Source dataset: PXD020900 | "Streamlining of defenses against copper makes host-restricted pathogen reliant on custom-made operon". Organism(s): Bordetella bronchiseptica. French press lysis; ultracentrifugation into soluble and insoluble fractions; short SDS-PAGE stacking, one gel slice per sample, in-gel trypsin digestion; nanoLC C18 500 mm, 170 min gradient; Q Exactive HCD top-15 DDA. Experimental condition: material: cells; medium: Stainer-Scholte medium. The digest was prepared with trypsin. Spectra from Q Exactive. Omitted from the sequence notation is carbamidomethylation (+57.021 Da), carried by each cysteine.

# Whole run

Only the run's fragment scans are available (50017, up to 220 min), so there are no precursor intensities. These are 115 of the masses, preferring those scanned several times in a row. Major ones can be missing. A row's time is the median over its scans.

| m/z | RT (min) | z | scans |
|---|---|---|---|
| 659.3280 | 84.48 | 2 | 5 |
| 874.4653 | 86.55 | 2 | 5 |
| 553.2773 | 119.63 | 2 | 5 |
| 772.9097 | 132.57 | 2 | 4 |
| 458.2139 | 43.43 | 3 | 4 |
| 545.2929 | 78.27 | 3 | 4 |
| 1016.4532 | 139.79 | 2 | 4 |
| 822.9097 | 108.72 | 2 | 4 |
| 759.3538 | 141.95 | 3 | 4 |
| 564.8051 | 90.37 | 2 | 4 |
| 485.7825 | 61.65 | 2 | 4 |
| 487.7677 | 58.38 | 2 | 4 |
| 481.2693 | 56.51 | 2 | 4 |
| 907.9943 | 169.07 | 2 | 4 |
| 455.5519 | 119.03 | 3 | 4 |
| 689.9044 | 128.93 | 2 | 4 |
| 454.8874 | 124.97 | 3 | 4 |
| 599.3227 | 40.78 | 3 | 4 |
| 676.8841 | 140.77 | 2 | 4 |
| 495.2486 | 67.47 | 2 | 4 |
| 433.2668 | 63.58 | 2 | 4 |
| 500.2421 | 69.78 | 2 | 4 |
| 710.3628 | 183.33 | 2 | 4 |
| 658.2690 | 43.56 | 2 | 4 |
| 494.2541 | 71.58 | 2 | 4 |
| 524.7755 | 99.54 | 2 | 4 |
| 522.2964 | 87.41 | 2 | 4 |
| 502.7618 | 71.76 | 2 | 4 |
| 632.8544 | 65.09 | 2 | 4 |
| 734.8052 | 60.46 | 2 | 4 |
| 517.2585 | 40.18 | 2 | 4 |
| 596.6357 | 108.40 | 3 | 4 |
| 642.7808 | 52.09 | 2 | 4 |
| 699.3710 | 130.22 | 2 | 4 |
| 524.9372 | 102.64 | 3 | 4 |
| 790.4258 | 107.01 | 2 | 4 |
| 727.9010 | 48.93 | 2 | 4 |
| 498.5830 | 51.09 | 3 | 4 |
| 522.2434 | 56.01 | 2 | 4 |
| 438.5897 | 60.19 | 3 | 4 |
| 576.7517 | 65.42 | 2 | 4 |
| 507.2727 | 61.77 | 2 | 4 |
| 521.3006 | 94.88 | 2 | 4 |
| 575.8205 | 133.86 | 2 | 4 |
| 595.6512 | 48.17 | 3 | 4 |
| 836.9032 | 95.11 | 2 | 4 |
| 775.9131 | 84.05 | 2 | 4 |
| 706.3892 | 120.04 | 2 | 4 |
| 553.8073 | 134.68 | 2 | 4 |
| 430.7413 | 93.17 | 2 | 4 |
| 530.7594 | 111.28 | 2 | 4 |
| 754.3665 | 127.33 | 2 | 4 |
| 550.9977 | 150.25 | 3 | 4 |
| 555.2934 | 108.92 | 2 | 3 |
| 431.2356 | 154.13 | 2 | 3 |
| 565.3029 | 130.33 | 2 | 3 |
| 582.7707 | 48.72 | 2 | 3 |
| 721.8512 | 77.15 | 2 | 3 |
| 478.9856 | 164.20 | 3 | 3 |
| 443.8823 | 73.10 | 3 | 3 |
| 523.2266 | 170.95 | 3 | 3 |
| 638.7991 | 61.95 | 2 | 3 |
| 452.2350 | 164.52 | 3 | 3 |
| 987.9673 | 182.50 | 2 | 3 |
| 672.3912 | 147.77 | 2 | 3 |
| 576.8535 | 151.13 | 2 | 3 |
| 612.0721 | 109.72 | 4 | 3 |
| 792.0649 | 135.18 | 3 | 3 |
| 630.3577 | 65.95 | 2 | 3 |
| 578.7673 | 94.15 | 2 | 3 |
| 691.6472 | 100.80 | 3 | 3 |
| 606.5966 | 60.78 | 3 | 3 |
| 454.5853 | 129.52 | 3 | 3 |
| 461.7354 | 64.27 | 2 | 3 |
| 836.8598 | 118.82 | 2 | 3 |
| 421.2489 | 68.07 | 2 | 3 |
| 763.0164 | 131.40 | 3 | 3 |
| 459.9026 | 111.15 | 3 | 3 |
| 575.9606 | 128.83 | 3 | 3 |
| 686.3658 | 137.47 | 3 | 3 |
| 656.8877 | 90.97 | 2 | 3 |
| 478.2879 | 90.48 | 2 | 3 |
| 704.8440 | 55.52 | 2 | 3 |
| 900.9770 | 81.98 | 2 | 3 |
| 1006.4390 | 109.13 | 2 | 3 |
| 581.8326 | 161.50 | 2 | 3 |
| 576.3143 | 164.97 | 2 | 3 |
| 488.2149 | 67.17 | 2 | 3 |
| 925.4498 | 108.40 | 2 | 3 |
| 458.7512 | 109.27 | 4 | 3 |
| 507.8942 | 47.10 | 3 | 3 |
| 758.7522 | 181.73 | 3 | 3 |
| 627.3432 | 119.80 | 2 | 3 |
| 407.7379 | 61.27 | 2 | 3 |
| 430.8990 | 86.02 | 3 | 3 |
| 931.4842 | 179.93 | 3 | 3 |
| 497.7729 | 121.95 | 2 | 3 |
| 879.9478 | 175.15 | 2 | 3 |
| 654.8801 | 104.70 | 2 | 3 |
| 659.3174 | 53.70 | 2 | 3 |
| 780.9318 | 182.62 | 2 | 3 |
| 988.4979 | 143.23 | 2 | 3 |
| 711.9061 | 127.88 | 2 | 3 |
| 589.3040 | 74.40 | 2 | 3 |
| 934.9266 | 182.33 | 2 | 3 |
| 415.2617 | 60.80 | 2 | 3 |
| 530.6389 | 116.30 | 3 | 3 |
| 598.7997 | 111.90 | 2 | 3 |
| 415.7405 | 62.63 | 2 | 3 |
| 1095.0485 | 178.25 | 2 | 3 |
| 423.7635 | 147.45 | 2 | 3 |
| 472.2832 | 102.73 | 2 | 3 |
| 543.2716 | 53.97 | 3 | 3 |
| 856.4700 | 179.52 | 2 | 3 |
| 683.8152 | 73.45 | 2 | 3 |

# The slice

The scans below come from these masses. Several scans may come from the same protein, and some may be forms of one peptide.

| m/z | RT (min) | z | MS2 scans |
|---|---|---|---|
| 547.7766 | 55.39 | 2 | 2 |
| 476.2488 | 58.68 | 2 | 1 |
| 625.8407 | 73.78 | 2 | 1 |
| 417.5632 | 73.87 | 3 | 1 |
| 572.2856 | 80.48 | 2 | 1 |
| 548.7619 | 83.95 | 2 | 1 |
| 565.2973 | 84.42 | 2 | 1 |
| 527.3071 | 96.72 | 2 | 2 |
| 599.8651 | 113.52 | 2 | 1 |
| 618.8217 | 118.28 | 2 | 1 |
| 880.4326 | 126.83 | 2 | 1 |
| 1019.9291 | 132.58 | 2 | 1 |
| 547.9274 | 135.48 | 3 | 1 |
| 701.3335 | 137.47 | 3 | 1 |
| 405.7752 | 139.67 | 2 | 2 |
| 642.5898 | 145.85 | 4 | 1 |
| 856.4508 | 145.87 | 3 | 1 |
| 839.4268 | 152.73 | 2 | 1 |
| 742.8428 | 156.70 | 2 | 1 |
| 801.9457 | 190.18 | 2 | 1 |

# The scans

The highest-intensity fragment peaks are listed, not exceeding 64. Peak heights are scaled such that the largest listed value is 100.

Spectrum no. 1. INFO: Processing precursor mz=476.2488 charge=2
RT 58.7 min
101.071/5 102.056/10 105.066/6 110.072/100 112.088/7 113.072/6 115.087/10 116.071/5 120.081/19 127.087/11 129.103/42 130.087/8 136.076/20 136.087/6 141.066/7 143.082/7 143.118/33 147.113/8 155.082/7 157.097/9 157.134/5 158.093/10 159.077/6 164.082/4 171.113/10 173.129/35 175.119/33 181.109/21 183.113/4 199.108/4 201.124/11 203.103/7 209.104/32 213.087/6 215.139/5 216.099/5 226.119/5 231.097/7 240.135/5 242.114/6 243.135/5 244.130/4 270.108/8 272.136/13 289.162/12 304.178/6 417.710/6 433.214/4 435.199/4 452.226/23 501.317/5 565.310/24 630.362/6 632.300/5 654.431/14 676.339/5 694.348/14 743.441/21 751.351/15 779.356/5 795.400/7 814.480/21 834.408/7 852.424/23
Ions assigned: 175.12 [y1 +R], 289.16 [y2 +N], 452.23 [y3 +Y], 565.31 [y4 +I], 694.35 [y5 +E], 795.40 [y6 +T], 852.42 [y7 +G], 157.10 [b2 +VG], 158.09 [y1-NH3], 272.14 [y2-NH3], 435.20 [y3-NH3], 676.34 [y5-H2O], 834.41 [y7-H2O], 417.71 [y7-H2O(2+)], 240.14 [b3-H2O], 129.10 [a2], 102.06 [Imm-E], 112.09 [Imm-R-NH3], 136.08 [Imm-Y]
Best hit: VGTEIYNR
P(correct): 99%
Protein: methylmalonate-semialdehyde dehydrogenase (CoA acylating) (mmsA_3, A0ABR4RIR1)

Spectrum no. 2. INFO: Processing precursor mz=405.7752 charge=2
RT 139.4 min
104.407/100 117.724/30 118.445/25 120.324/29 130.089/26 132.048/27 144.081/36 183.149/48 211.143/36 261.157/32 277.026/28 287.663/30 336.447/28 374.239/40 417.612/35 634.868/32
Ions assigned: 261.16 [y3 +GGK], 374.24 [y4 +I], 211.14 [b2 +LP], 183.15 [a2]
Best hit: LPLLIGGK
P(correct): 90%
Protein: methylmalonate-semialdehyde dehydrogenase (CoA acylating) (mmsA_3, A0ABR4RIR1)

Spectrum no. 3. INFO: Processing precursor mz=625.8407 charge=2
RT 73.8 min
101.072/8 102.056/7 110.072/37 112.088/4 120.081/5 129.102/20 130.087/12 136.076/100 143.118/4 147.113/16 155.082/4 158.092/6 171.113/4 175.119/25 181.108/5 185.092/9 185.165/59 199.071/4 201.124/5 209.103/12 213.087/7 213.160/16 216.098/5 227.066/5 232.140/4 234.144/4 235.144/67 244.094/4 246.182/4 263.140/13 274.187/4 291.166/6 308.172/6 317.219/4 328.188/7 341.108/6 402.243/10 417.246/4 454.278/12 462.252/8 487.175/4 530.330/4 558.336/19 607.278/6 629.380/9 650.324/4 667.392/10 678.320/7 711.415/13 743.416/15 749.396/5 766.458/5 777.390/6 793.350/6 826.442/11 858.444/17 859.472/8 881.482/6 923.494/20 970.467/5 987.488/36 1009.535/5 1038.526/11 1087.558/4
Ions assigned: 147.11 [y1 +K], 246.18 [y2 +V], 317.22 [y3 +A], 454.28 [y4 +H], 711.42 [y7 +GTV], 826.44 [y8 +D], 923.49 [y9 +P], 462.25 [y9(2+)], 1038.53 [y10 +D], 213.16 [b2 +LV], 328.19 [b3 +D], 129.10 [y1-H2O], 130.09 [y1-NH3], 987.49 [b10-H2O], 185.17 [a2], 308.17 [int VHA], 110.07 [Imm-H]
Best hit: LVDPDGTVHAVK
P(correct): 99%
Protein: PF05899 family protein (L490_0934, A0ABR4RG65)
Likely co-fragmented peptide: YVEDNAGVQVR, charge 2, m/z 625.31; its peaks: 175.12 [y1], 263.14 [b2], 274.19 [y2], 402.24 [y3], 558.34 [y5], 743.42 [y7], 858.44 [y8]

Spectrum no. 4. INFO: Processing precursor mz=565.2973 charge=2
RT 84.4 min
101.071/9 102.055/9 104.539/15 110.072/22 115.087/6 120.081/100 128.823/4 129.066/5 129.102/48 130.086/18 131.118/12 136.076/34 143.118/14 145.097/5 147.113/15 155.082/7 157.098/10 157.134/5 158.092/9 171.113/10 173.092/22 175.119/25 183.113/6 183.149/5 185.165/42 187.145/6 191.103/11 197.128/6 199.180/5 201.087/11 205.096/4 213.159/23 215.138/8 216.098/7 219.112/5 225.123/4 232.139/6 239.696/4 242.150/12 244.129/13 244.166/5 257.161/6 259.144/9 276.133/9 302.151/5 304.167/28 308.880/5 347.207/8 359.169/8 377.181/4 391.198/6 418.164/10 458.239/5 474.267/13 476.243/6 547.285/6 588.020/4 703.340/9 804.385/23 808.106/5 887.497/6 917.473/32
Ions assigned: none made
Best hit: unassigned

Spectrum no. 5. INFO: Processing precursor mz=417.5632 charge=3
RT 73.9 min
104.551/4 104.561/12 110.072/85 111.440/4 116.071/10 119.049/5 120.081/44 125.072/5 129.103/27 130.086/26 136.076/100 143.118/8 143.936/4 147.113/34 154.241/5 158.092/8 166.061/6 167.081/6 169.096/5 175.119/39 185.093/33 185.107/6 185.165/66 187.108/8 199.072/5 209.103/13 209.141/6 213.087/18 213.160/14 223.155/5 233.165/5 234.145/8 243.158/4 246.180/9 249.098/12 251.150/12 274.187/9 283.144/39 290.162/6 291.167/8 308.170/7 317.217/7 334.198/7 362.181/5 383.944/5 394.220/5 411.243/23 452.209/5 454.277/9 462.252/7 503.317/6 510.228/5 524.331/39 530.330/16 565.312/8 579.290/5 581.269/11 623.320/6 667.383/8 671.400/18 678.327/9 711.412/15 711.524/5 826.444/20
The same neutral mass as scan 3, at another charge and at about the same time. Recurring here: that scan's b2, y1, y2, y3, y4, y7, y8 and y9(2+).
Ions assigned: 147.11 [y1 +K], 246.18 [y2 +V], 317.22 [y3 +A], 454.28 [y4 +H], 711.41 [y7 +GTV], 826.44 [y8 +D], 462.25 [y9(2+) +P], 213.16 [b2 +LV], 129.10 [y1-H2O], 130.09 [y1-NH3], 185.17 [a2], 308.17 [int VHA], 110.07 [Imm-H]
Best hit: LVDPDGTVHAVK
P(correct): 99%
Protein: PF05899 family protein (L490_0934, A0ABR4RG65)

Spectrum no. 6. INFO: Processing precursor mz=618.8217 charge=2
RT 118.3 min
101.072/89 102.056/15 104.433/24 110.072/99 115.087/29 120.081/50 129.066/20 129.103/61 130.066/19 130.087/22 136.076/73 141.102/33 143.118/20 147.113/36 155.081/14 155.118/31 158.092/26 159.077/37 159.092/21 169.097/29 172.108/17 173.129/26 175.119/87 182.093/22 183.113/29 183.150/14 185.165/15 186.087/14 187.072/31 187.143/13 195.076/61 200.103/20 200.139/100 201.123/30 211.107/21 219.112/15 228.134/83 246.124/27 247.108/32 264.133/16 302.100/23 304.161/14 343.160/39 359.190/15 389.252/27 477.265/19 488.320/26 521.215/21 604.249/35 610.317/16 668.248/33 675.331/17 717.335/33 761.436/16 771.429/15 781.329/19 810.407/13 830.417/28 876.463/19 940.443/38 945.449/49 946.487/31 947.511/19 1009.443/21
Ions assigned: 147.11 [y1 +K], 477.27 [y4 +TQT], 810.41 [y6 +FW], 200.10 [b2 +QA], 129.10 [y1-H2O], 130.09 [y1-NH3], 359.19 [y3-NH3], 182.09 [b2-H2O], 101.07 [a1], 172.11 [a2], 610.32 [precursor-NH3(2+)], 120.08 [Imm-F], 159.09 [Imm-W]
Best hit: QAVQFWTQTK
P(correct): 90%
Protein: methylmalonate-semialdehyde dehydrogenase (CoA acylating) (mmsA_3, A0ABR4RIR1)
Likely co-fragmented peptide: NLDLIM[Oxidation]GCER, charge 2, m/z 618.79; its peaks: 175.12 [y1], 228.13 [b2], 304.16 [y2], 343.16 [b3], 521.22 [y4], 668.25 [y5], 781.33 [y6], 1009.44 [y8]

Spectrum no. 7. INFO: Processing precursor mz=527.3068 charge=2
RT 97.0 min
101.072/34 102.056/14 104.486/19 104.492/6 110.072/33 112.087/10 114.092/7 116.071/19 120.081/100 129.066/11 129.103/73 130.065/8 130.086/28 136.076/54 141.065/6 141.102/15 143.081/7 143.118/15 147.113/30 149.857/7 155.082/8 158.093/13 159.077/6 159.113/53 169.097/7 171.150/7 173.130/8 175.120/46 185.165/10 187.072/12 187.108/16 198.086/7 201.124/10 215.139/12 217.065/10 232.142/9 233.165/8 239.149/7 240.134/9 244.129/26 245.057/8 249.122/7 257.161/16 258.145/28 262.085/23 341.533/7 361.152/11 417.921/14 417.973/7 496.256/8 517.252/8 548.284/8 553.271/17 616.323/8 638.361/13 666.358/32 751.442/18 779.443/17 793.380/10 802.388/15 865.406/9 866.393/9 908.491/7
Ions assigned: 147.11 [y1 +K], 496.26 [b4], 553.27 [b5 +G], 666.36 [b6 +L], 779.44 [b7 +I], 129.10 [y1-H2O], 130.09 [y1-NH3], 257.16 [y2-H2O], 258.15 [y2-NH3], 638.36 [a6], 751.44 [a7], 101.07 [Imm-Q], 102.06 [Imm-E], 112.09 [Imm-R-NH3]
Best hit: [Gln->pyro-Glu]-QRVEGLIQK
P(correct): 90%
Protein: methylmalonate-semialdehyde dehydrogenase (CoA acylating) (mmsA_3, A0ABR4RIR1)

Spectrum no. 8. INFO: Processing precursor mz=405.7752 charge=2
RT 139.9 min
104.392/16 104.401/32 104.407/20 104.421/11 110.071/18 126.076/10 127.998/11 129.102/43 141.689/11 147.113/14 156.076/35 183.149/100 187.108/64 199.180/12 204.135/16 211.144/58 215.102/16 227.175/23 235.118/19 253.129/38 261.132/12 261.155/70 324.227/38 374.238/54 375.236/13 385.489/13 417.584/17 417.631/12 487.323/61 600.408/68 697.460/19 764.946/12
The same precursor as scan 2. Recurring here: scan 2's b2, y3 and y4.
Ions assigned: 147.11 [y1 +K], 204.14 [y2 +G], 261.16 [y3 +G], 374.24 [y4 +I], 487.32 [y5 +L], 600.41 [y6 +L], 697.46 [y7 +P], 211.14 [b2 +LP], 324.23 [b3 +L], 129.10 [y1-H2O], 187.11 [y2-NH3], 183.15 [a2], 199.18 [int LL-CO], 227.18 [int LL]
Best hit: LPLLIGGK
P(correct): 99%
Protein: methylmalonate-semialdehyde dehydrogenase (CoA acylating) (mmsA_3, A0ABR4RIR1)

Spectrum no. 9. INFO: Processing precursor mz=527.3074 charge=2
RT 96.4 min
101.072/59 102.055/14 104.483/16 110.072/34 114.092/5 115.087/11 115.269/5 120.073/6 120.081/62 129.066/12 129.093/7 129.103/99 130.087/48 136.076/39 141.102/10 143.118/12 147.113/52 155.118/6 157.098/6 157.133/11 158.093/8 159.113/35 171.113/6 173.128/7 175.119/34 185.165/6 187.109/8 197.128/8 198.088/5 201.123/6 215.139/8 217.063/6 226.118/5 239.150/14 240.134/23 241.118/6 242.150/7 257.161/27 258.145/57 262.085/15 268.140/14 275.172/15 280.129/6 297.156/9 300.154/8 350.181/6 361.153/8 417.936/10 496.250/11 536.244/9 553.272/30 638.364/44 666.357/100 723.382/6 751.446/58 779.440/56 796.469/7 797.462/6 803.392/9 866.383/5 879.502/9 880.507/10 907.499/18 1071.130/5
The same precursor as scan 7. Shared peaks include that scan's b4, b5, b6, b7 and y1.
Ions assigned: 147.11 [y1 +K], 275.17 [y2 +Q], 268.14 [b2 +[Gln->pyro-Glu]-QR], 496.25 [b4 +VE], 553.27 [b5 +G], 666.36 [b6 +L], 779.44 [b7 +I], 907.50 [b8 +Q], 129.10 [y1-H2O], 130.09 [y1-NH3], 257.16 [y2-H2O], 258.15 [y2-NH3], 350.18 [b3-NH3], 536.24 [b5-NH3], 638.36 [a6], 751.45 [a7], 879.50 [a8], 300.15 [int EGL], 101.07 [Imm-Q], 102.06 [Imm-E], 880.51 [a8 13C]
Best hit: [Gln->pyro-Glu]-QRVEGLIQK
P(correct): 99%
Protein: methylmalonate-semialdehyde dehydrogenase (CoA acylating) (mmsA_3, A0ABR4RIR1)

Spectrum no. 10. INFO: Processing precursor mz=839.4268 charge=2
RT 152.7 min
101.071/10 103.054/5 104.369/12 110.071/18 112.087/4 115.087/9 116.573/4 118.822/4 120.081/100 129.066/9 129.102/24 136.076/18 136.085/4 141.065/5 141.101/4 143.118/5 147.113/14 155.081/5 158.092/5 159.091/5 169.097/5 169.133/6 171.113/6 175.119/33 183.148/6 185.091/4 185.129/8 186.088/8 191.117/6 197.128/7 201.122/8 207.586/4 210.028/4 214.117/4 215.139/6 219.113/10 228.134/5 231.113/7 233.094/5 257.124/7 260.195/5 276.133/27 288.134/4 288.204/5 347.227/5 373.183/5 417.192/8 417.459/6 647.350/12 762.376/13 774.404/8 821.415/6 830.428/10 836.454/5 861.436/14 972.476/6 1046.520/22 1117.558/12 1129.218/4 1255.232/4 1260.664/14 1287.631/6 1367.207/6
Ions assigned: none made
Best hit: unknown

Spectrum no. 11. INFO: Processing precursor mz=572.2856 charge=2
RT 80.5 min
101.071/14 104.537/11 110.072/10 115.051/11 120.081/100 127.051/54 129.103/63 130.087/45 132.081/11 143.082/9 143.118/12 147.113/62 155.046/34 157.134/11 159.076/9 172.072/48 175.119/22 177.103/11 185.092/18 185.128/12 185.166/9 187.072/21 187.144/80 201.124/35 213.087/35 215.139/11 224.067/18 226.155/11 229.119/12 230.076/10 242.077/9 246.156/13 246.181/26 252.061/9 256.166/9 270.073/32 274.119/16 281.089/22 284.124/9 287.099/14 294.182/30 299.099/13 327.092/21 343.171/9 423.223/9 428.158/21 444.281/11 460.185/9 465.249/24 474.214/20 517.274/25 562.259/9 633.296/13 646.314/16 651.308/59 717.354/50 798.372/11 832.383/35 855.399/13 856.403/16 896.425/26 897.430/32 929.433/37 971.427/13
Ions assigned: 175.12 [y1 +R], 517.27 [y5], 646.31 [y6 +E], 717.35 [y7 +A], 832.38 [y8 +D], 929.43 [y9 +P], 215.14 [b2 +TL], 294.18 [b3-H2O], 187.14 [a2], 284.12 [int PDA]
Best hit: TLPDAEGEVGR
P(correct): 99%
Protein: methylmalonate-semialdehyde dehydrogenase (CoA acylating) (mmsA_3, A0ABR4RIR1)
Likely co-fragmented peptide: GNDGFGEGNFK, charge 2, m/z 571.25; its peaks: 147.11 [y1], 172.07 [b2], 287.10 [b3], 465.25 [y4], 651.31 [y6], 855.40 [y8]

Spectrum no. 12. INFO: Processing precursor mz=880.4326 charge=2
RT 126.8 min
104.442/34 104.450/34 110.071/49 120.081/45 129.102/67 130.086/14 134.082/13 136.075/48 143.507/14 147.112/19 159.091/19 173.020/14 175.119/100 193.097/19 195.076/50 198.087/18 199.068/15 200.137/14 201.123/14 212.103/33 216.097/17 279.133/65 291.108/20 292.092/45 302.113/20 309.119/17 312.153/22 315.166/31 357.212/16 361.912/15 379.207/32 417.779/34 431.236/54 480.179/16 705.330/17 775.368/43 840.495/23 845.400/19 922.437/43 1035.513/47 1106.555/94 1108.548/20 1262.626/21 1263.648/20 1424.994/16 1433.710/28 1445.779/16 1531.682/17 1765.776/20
Ions assigned: 175.12 [y1 +R], 431.24 [y5], 775.37 [y8 +TQD], 922.44 [y9 +F], 1035.51 [y10 +L], 1106.56 [y11 +A], 1433.71 [y15], 212.10 [b2 +NP], 195.08 [b2-NH3], 309.12 [b3-NH3], 480.18 [b5-NH3], 120.08 [Imm-F]
Best hit: NPNGNGVALFTQDGGAAR with an M+1 precursor
P(correct): 98%
Protein: methylmalonate-semialdehyde dehydrogenase (CoA acylating) (mmsA_3, A0ABR4RIR1)

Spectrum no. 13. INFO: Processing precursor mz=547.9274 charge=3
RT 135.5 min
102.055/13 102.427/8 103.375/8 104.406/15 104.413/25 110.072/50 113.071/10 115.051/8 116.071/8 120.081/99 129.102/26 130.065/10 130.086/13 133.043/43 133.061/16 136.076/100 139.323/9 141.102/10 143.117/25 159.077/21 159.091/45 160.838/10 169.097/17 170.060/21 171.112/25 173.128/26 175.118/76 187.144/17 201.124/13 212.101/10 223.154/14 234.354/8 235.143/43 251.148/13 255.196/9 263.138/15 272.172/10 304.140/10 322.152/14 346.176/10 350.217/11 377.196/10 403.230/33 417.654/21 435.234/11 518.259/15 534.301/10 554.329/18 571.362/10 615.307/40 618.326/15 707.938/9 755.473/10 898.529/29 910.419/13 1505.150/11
Ions assigned: 175.12 [y1 +R], 403.23 [y3 +LD], 518.26 [y4 +D], 615.31 [y5 +P], 322.15 [b3 +SPH], 435.23 [b4 +I], 534.30 [b5 +V], 304.14 [b3-H2O], 350.22 [int HIV], 110.07 [Imm-H], 120.08 [Imm-F], 133.04 [Imm-C(cam)]
Best hit: SPHIVFADCPDLDR
P(correct): 99%
Protein: Aldehyde dehydrogenase (NAD) family protein (L490_2450, A0ABR4RH67)

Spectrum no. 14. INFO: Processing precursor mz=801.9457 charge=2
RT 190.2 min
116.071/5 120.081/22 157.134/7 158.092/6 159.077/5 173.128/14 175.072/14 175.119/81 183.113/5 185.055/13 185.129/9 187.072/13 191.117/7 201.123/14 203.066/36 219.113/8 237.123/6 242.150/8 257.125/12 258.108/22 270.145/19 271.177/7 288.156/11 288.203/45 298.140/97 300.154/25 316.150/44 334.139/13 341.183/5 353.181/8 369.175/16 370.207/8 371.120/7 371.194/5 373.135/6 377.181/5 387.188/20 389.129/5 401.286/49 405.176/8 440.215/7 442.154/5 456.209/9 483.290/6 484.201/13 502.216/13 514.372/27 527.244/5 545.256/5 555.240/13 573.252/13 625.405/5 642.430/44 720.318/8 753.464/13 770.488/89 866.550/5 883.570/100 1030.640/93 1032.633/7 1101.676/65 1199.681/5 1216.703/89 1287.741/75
Ions assigned: none made
Best hit: none found

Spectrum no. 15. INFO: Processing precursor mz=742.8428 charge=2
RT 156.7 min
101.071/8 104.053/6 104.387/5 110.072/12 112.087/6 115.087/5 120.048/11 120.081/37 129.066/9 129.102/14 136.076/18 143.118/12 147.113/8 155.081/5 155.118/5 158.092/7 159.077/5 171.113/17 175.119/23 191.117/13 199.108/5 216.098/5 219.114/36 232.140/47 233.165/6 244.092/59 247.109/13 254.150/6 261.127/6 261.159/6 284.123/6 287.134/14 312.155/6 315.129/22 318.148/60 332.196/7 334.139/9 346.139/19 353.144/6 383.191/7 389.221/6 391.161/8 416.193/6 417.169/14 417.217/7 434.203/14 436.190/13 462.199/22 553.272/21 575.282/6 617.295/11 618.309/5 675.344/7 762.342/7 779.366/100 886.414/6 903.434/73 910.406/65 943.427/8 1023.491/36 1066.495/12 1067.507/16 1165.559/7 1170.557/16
Ions assigned: 175.12 [y1 +R], 232.14 [y2 +G], 553.27 [y5 +GYT], 779.37 [y7 +PE], 910.41 [y8 +M], 1023.49 [y9 +I], 1170.56 [y10 +F], 129.07 [b2 +AG], 244.09 [b3 +D], 315.13 [b4 +A], 462.20 [b5 +F], 575.28 [b6 +I], 158.09 [y1-NH3], 762.34 [y7-NH3], 101.07 [a2], 216.10 [a3], 287.13 [a4], 434.20 [a5], 159.08 [int TG], 191.12 [int AF-CO], 219.11 [int AF], 233.17 [int FI-CO], 261.16 [int FI], 284.12 [int PEG], 332.20 [int AFI], 334.14 [int DAF], 391.16 [int GDAF], 104.05 [Imm-M], 112.09 [Imm-R-NH3], 120.08 [Imm-F], 136.08 [Imm-Y]
Best hit: AGDAFIMPEGYTGR
P(correct): 99%
Protein: PF05899 family protein (L490_0934, A0ABR4RG65)
Likely co-fragmented peptide: GLM[Oxidation]VYPMGGTIDGR, charge 2, m/z 741.85; its peaks: 171.11 [b2], 318.15 [b3], 417.22 [b4], 675.34 [y7], 903.43 [y9], 1066.50 [y10], 1165.56 [y11]

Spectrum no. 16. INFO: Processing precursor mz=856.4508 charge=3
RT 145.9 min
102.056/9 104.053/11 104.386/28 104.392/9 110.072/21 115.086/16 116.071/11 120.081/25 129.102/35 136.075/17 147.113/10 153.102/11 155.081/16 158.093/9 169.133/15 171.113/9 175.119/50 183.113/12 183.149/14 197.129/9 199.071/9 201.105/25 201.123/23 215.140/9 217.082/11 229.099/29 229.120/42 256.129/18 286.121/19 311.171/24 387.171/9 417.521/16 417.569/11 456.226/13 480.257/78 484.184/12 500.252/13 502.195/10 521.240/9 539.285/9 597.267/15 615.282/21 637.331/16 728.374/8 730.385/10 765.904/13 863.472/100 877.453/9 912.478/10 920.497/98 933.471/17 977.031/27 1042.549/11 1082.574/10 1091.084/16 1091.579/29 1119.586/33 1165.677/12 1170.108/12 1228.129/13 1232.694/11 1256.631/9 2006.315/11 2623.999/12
Ions assigned: 175.12 [y1 +R], 480.26 [y4 +ASF], 933.47 [y9], 637.33 [y12(2+) +PSR], 863.47 [y17(2+)], 920.50 [y18(2+) +N], 977.03 [y19(2+) +I], 1042.55 [y20(2+) +M], 1091.08 [y21(2+) +P], 1119.59 [y22(2+) +G], 1170.11 [y23(2+) +T], 229.12 [b2 +ID], 615.28 [b6], 728.37 [b7 +I], 158.09 [y1-NH3], 1256.63 [y12-NH3], 1082.57 [y21-NH3(2+)], 597.27 [b6-H2O], 201.12 [a2], 155.08 [int GP], 169.13 [int PV-CO], 171.11 [int VA], 197.13 [int PV], 199.07 [int DT-H2O], 201.11 [int PM-CO], 217.08 [int DT], 229.10 [int PM], 256.13 [int TGP], 286.12 [int GPM], 311.17 [int NPV], 387.17 [int TGPM], 456.23 [int PMIN], 104.05 [Imm-M], 120.08 [Imm-F], 1091.58 [y21(2+) 13C]
Best hit: IDTGPMINPVAGKPSRPIAGDASFR
P(correct): 90%
Protein: PF05899 family protein (L490_0934, A0ABR4RG65)

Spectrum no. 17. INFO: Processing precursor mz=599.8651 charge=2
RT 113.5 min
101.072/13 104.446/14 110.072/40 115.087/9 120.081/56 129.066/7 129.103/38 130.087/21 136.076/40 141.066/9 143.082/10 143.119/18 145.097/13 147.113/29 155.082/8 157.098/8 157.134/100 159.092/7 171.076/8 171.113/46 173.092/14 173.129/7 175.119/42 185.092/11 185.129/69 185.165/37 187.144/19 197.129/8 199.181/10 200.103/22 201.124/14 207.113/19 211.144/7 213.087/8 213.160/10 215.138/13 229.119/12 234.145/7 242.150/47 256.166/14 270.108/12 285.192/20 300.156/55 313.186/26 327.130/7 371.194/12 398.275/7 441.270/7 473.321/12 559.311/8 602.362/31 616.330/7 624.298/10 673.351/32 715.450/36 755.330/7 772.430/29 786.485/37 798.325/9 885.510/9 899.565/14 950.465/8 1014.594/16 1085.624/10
Ions assigned: 175.12 [y1 +R], 473.32 [y4 +AVK], 602.36 [y5 +E], 715.45 [y6 +I], 786.49 [y7 +A], 899.57 [y8 +L], 1014.59 [y9 +D], 1085.62 [y10 +A], 185.13 [b2 +LA], 300.16 [b3 +D], 157.13 [a2], 371.19 [int ADLA]
Best hit: LADLAIEAVKR
P(correct): 90%
Protein: Putative NAD(P)H nitroreductase (L490_2305, A0ABR4RE97)
Likely co-fragmented peptide: LGAAIVGGPDTVK, charge 2, m/z 599.35; its peaks: 147.11 [y1], 171.11 [b2], 242.15 [b3], 313.19 [b4], 559.31 [y5], 616.33 [y6], 673.35 [y7], 885.51 [y9]

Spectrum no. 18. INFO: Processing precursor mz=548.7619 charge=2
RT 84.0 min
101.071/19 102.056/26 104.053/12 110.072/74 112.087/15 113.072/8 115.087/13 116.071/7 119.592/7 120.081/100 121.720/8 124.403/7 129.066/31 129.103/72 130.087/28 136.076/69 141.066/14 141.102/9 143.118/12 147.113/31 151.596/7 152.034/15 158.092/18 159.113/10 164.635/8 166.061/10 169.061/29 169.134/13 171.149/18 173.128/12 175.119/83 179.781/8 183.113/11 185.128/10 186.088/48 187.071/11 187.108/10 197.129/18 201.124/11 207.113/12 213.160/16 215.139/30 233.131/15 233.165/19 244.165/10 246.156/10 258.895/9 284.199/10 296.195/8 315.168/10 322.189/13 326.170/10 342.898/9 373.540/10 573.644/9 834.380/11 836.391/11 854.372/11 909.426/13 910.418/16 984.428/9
Ions assigned: none made
Best hit: unidentified

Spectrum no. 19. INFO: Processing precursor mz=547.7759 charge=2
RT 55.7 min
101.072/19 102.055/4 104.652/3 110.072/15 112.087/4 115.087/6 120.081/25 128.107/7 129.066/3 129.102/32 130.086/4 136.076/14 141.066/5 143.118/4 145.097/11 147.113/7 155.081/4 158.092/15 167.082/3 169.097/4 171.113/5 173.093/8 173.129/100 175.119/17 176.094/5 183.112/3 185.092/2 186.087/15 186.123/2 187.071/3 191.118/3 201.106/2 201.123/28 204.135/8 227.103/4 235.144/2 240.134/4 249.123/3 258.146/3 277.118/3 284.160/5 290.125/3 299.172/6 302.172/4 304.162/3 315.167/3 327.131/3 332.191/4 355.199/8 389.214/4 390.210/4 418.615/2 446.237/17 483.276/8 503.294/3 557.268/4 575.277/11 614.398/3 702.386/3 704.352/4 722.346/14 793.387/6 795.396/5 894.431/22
Ions assigned: 147.11 [y1 +K], 204.14 [y2 +G], 332.19 [y3 +Q], 389.21 [y4 +G], 446.24 [y5 +G], 575.28 [y6 +E], 722.35 [y7 +F], 793.39 [y8 +A], 894.43 [y9 +T], 201.12 [b2 +TV], 302.17 [b3 +T], 129.10 [y1-H2O], 130.09 [y1-NH3], 186.12 [y2-H2O], 315.17 [y3-NH3], 557.27 [y6-H2O], 183.11 [b2-H2O], 284.16 [b3-H2O], 355.20 [b4-H2O], 173.13 [a2], 145.10 [int TA-CO], 155.08 [int TA-H2O], 158.09 [int GQ-CO], 173.09 [int TA], 186.09 [int GQ], 187.07 [int EG], 249.12 [int FE-CO], 277.12 [int FE], 101.07 [Imm-Q], 102.06 [Imm-E], 120.08 [Imm-F]
Best hit: TVTAFEGGQGK
P(correct): 99%
Protein: PF05899 family protein (L490_0934, A0ABR4RG65)

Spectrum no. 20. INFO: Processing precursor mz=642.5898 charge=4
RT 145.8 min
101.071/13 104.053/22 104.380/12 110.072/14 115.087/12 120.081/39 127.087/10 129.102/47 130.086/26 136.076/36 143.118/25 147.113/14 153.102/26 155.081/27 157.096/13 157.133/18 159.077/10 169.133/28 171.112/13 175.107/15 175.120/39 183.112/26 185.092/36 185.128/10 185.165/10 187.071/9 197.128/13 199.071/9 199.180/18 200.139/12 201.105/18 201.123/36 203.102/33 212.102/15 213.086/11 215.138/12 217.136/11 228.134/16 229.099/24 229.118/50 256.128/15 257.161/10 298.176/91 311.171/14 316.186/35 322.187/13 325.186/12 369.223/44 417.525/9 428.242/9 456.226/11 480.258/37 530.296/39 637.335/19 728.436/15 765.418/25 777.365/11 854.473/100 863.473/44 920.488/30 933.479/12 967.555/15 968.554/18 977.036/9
Same neutral mass as scan 16, at another charge and at about the same time. Recurring here: that scan's b2, y1, y4, y9, y12(2+), y17(2+), y18(2+) and y19(2+).
Ions assigned: 175.12 [y1 +R], 322.19 [y2 +F], 480.26 [y4 +AS], 933.48 [y9], 637.34 [y12(2+) +PSR], 765.42 [y15(2+) +AGK], 863.47 [y17(2+) +PV], 920.49 [y18(2+) +N], 977.04 [y19(2+) +I], 229.12 [b2 +ID], 854.47 [y17-H2O(2+)], 201.12 [a2], 228.13 [int VAG], 256.13 [int TGP], 257.16 [int AGK], 311.17 [int NPV], 325.19 [int INP], 456.23 [int PMIN], 104.05 [Imm-M], 120.08 [Imm-F]
Best hit: IDTGPMINPVAGKPSRPIAGDASFR
P(correct): 90%
Protein: PF05899 family protein (L490_0934, A0ABR4RG65)

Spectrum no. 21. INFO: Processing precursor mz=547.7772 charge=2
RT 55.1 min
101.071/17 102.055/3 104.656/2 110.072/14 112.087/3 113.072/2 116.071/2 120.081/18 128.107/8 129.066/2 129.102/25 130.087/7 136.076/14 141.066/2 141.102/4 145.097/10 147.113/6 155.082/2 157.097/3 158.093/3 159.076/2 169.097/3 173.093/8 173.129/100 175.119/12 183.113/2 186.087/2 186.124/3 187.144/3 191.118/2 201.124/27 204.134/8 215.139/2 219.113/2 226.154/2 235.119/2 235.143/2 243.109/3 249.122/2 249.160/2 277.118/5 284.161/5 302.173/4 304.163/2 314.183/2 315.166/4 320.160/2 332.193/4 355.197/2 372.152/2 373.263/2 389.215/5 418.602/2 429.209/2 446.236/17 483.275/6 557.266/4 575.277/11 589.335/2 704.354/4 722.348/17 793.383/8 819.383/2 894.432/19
The same precursor as scan 19. The peaks in common include that scan's y2, y3, y4, y5, y6, y7, y8 and y9.
Ions assigned: 147.11 [y1 +K], 204.13 [y2 +G], 332.19 [y3 +Q], 389.22 [y4 +G], 446.24 [y5 +G], 575.28 [y6 +E], 722.35 [y7 +F], 793.38 [y8 +A], 894.43 [y9 +T], 201.12 [b2 +TV], 302.17 [b3 +T], 129.10 [y1-H2O], 130.09 [y1-NH3], 186.12 [y2-H2O], 314.18 [y3-H2O], 315.17 [y3-NH3], 429.21 [y5-NH3], 557.27 [y6-H2O], 183.11 [b2-H2O], 284.16 [b3-H2O], 355.20 [b4-H2O], 173.13 [a2], 145.10 [int TA-CO], 155.08 [int TA-H2O], 158.09 [int GQ-CO], 173.09 [int TA], 186.09 [int GQ], 191.12 [int AF-CO], 219.11 [int AF], 243.11 [int GGQ], 249.12 [int FE-CO], 277.12 [int FE], 320.16 [int TAF], 372.15 [int EGGQ], 101.07 [Imm-Q], 102.06 [Imm-E], 120.08 [Imm-F]
Best hit: TVTAFEGGQGK
P(correct): 99%
Protein: PF05899 family protein (L490_0934, A0ABR4RG65)

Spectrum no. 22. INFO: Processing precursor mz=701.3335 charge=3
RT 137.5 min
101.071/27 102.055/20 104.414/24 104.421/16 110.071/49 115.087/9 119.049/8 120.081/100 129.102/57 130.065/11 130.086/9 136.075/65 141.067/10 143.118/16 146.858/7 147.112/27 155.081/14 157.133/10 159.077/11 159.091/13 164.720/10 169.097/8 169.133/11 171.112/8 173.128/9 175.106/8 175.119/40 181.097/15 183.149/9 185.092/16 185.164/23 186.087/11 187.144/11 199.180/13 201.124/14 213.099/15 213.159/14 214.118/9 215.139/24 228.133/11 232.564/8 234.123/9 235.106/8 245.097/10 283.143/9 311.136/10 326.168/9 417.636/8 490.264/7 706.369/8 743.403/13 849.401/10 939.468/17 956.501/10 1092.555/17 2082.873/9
Ions assigned: none made
Best hit: no reliable match

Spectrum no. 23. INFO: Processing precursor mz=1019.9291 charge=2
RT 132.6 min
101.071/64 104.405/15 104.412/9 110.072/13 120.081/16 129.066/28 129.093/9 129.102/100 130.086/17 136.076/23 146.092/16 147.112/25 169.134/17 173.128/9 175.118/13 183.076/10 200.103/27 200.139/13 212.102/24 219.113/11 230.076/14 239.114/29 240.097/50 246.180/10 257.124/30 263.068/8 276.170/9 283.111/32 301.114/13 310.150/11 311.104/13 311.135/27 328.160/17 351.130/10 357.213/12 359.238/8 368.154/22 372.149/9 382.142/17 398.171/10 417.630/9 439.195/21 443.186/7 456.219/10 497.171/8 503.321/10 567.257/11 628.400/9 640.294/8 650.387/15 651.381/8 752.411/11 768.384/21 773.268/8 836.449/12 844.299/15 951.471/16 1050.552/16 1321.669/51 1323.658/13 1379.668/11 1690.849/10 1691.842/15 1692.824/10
Ions assigned: none made
Best hit: unknown

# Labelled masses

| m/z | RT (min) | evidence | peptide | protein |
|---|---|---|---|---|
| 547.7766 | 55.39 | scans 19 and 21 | TVTAFEGGQGK | PF05899 family protein (A0ABR4RG65) |
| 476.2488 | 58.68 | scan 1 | VGTEIYNR | methylmalonate-semialdehyde dehydrogenase (CoA acylating) (A0ABR4RIR1) |
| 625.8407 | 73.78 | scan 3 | LVDPDGTVHAVK | PF05899 family protein (A0ABR4RG65) |
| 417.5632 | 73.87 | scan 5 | LVDPDGTVHAVK | PF05899 family protein (A0ABR4RG65) |
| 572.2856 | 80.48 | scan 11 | TLPDAEGEVGR | methylmalonate-semialdehyde dehydrogenase (CoA acylating) (A0ABR4RIR1) |
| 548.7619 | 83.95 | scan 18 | unlabelled | - |
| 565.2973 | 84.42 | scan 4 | unlabelled | - |
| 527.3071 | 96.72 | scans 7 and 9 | [Gln->pyro-Glu]-QRVEGLIQK | methylmalonate-semialdehyde dehydrogenase (CoA acylating) (A0ABR4RIR1) |
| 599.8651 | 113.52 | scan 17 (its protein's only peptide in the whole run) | LADLAIEAVKR | Putative NAD(P)H nitroreductase (A0ABR4RE97) (rests on one peptide) |
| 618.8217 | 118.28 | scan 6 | QAVQFWTQTK | methylmalonate-semialdehyde dehydrogenase (CoA acylating) (A0ABR4RIR1) |
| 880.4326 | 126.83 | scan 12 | NPNGNGVALFTQDGGAAR with an M+1 precursor | methylmalonate-semialdehyde dehydrogenase (CoA acylating) (A0ABR4RIR1) |
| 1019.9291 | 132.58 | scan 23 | unlabelled | - |
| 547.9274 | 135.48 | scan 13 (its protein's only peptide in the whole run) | SPHIVFADCPDLDR | Aldehyde dehydrogenase (NAD) family protein (A0ABR4RH67) (rests on one peptide) |
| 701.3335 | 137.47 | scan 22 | unlabelled | - |
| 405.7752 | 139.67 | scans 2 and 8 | LPLLIGGK | methylmalonate-semialdehyde dehydrogenase (CoA acylating) (A0ABR4RIR1) |
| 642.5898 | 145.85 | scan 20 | IDTGPMINPVAGKPSRPIAGDASFR | PF05899 family protein (A0ABR4RG65) |
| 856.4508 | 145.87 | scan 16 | IDTGPMINPVAGKPSRPIAGDASFR | PF05899 family protein (A0ABR4RG65) |
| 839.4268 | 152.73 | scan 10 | unlabelled | - |
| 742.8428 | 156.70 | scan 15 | AGDAFIMPEGYTGR | PF05899 family protein (A0ABR4RG65) |
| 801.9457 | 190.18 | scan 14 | unlabelled | - |

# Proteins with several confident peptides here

- Scans 1, 2, 6, 7, 8, 9, 11 and 12: 6 peptides of methylmalonate-semialdehyde dehydrogenase (CoA acylating) (mmsA_3, A0ABR4RIR1). These scans cover residues 7-14, 97-107, 232-239, 332-340, 408-425 and 468-477 of its 497 residues.
- Scans 3, 5, 15, 16, 19, 20 and 21: 4 peptides of PF05899 family protein (L490_0934, A0ABR4RG65). These scans cover residues 12-47 and 80-105 of its 122 residues.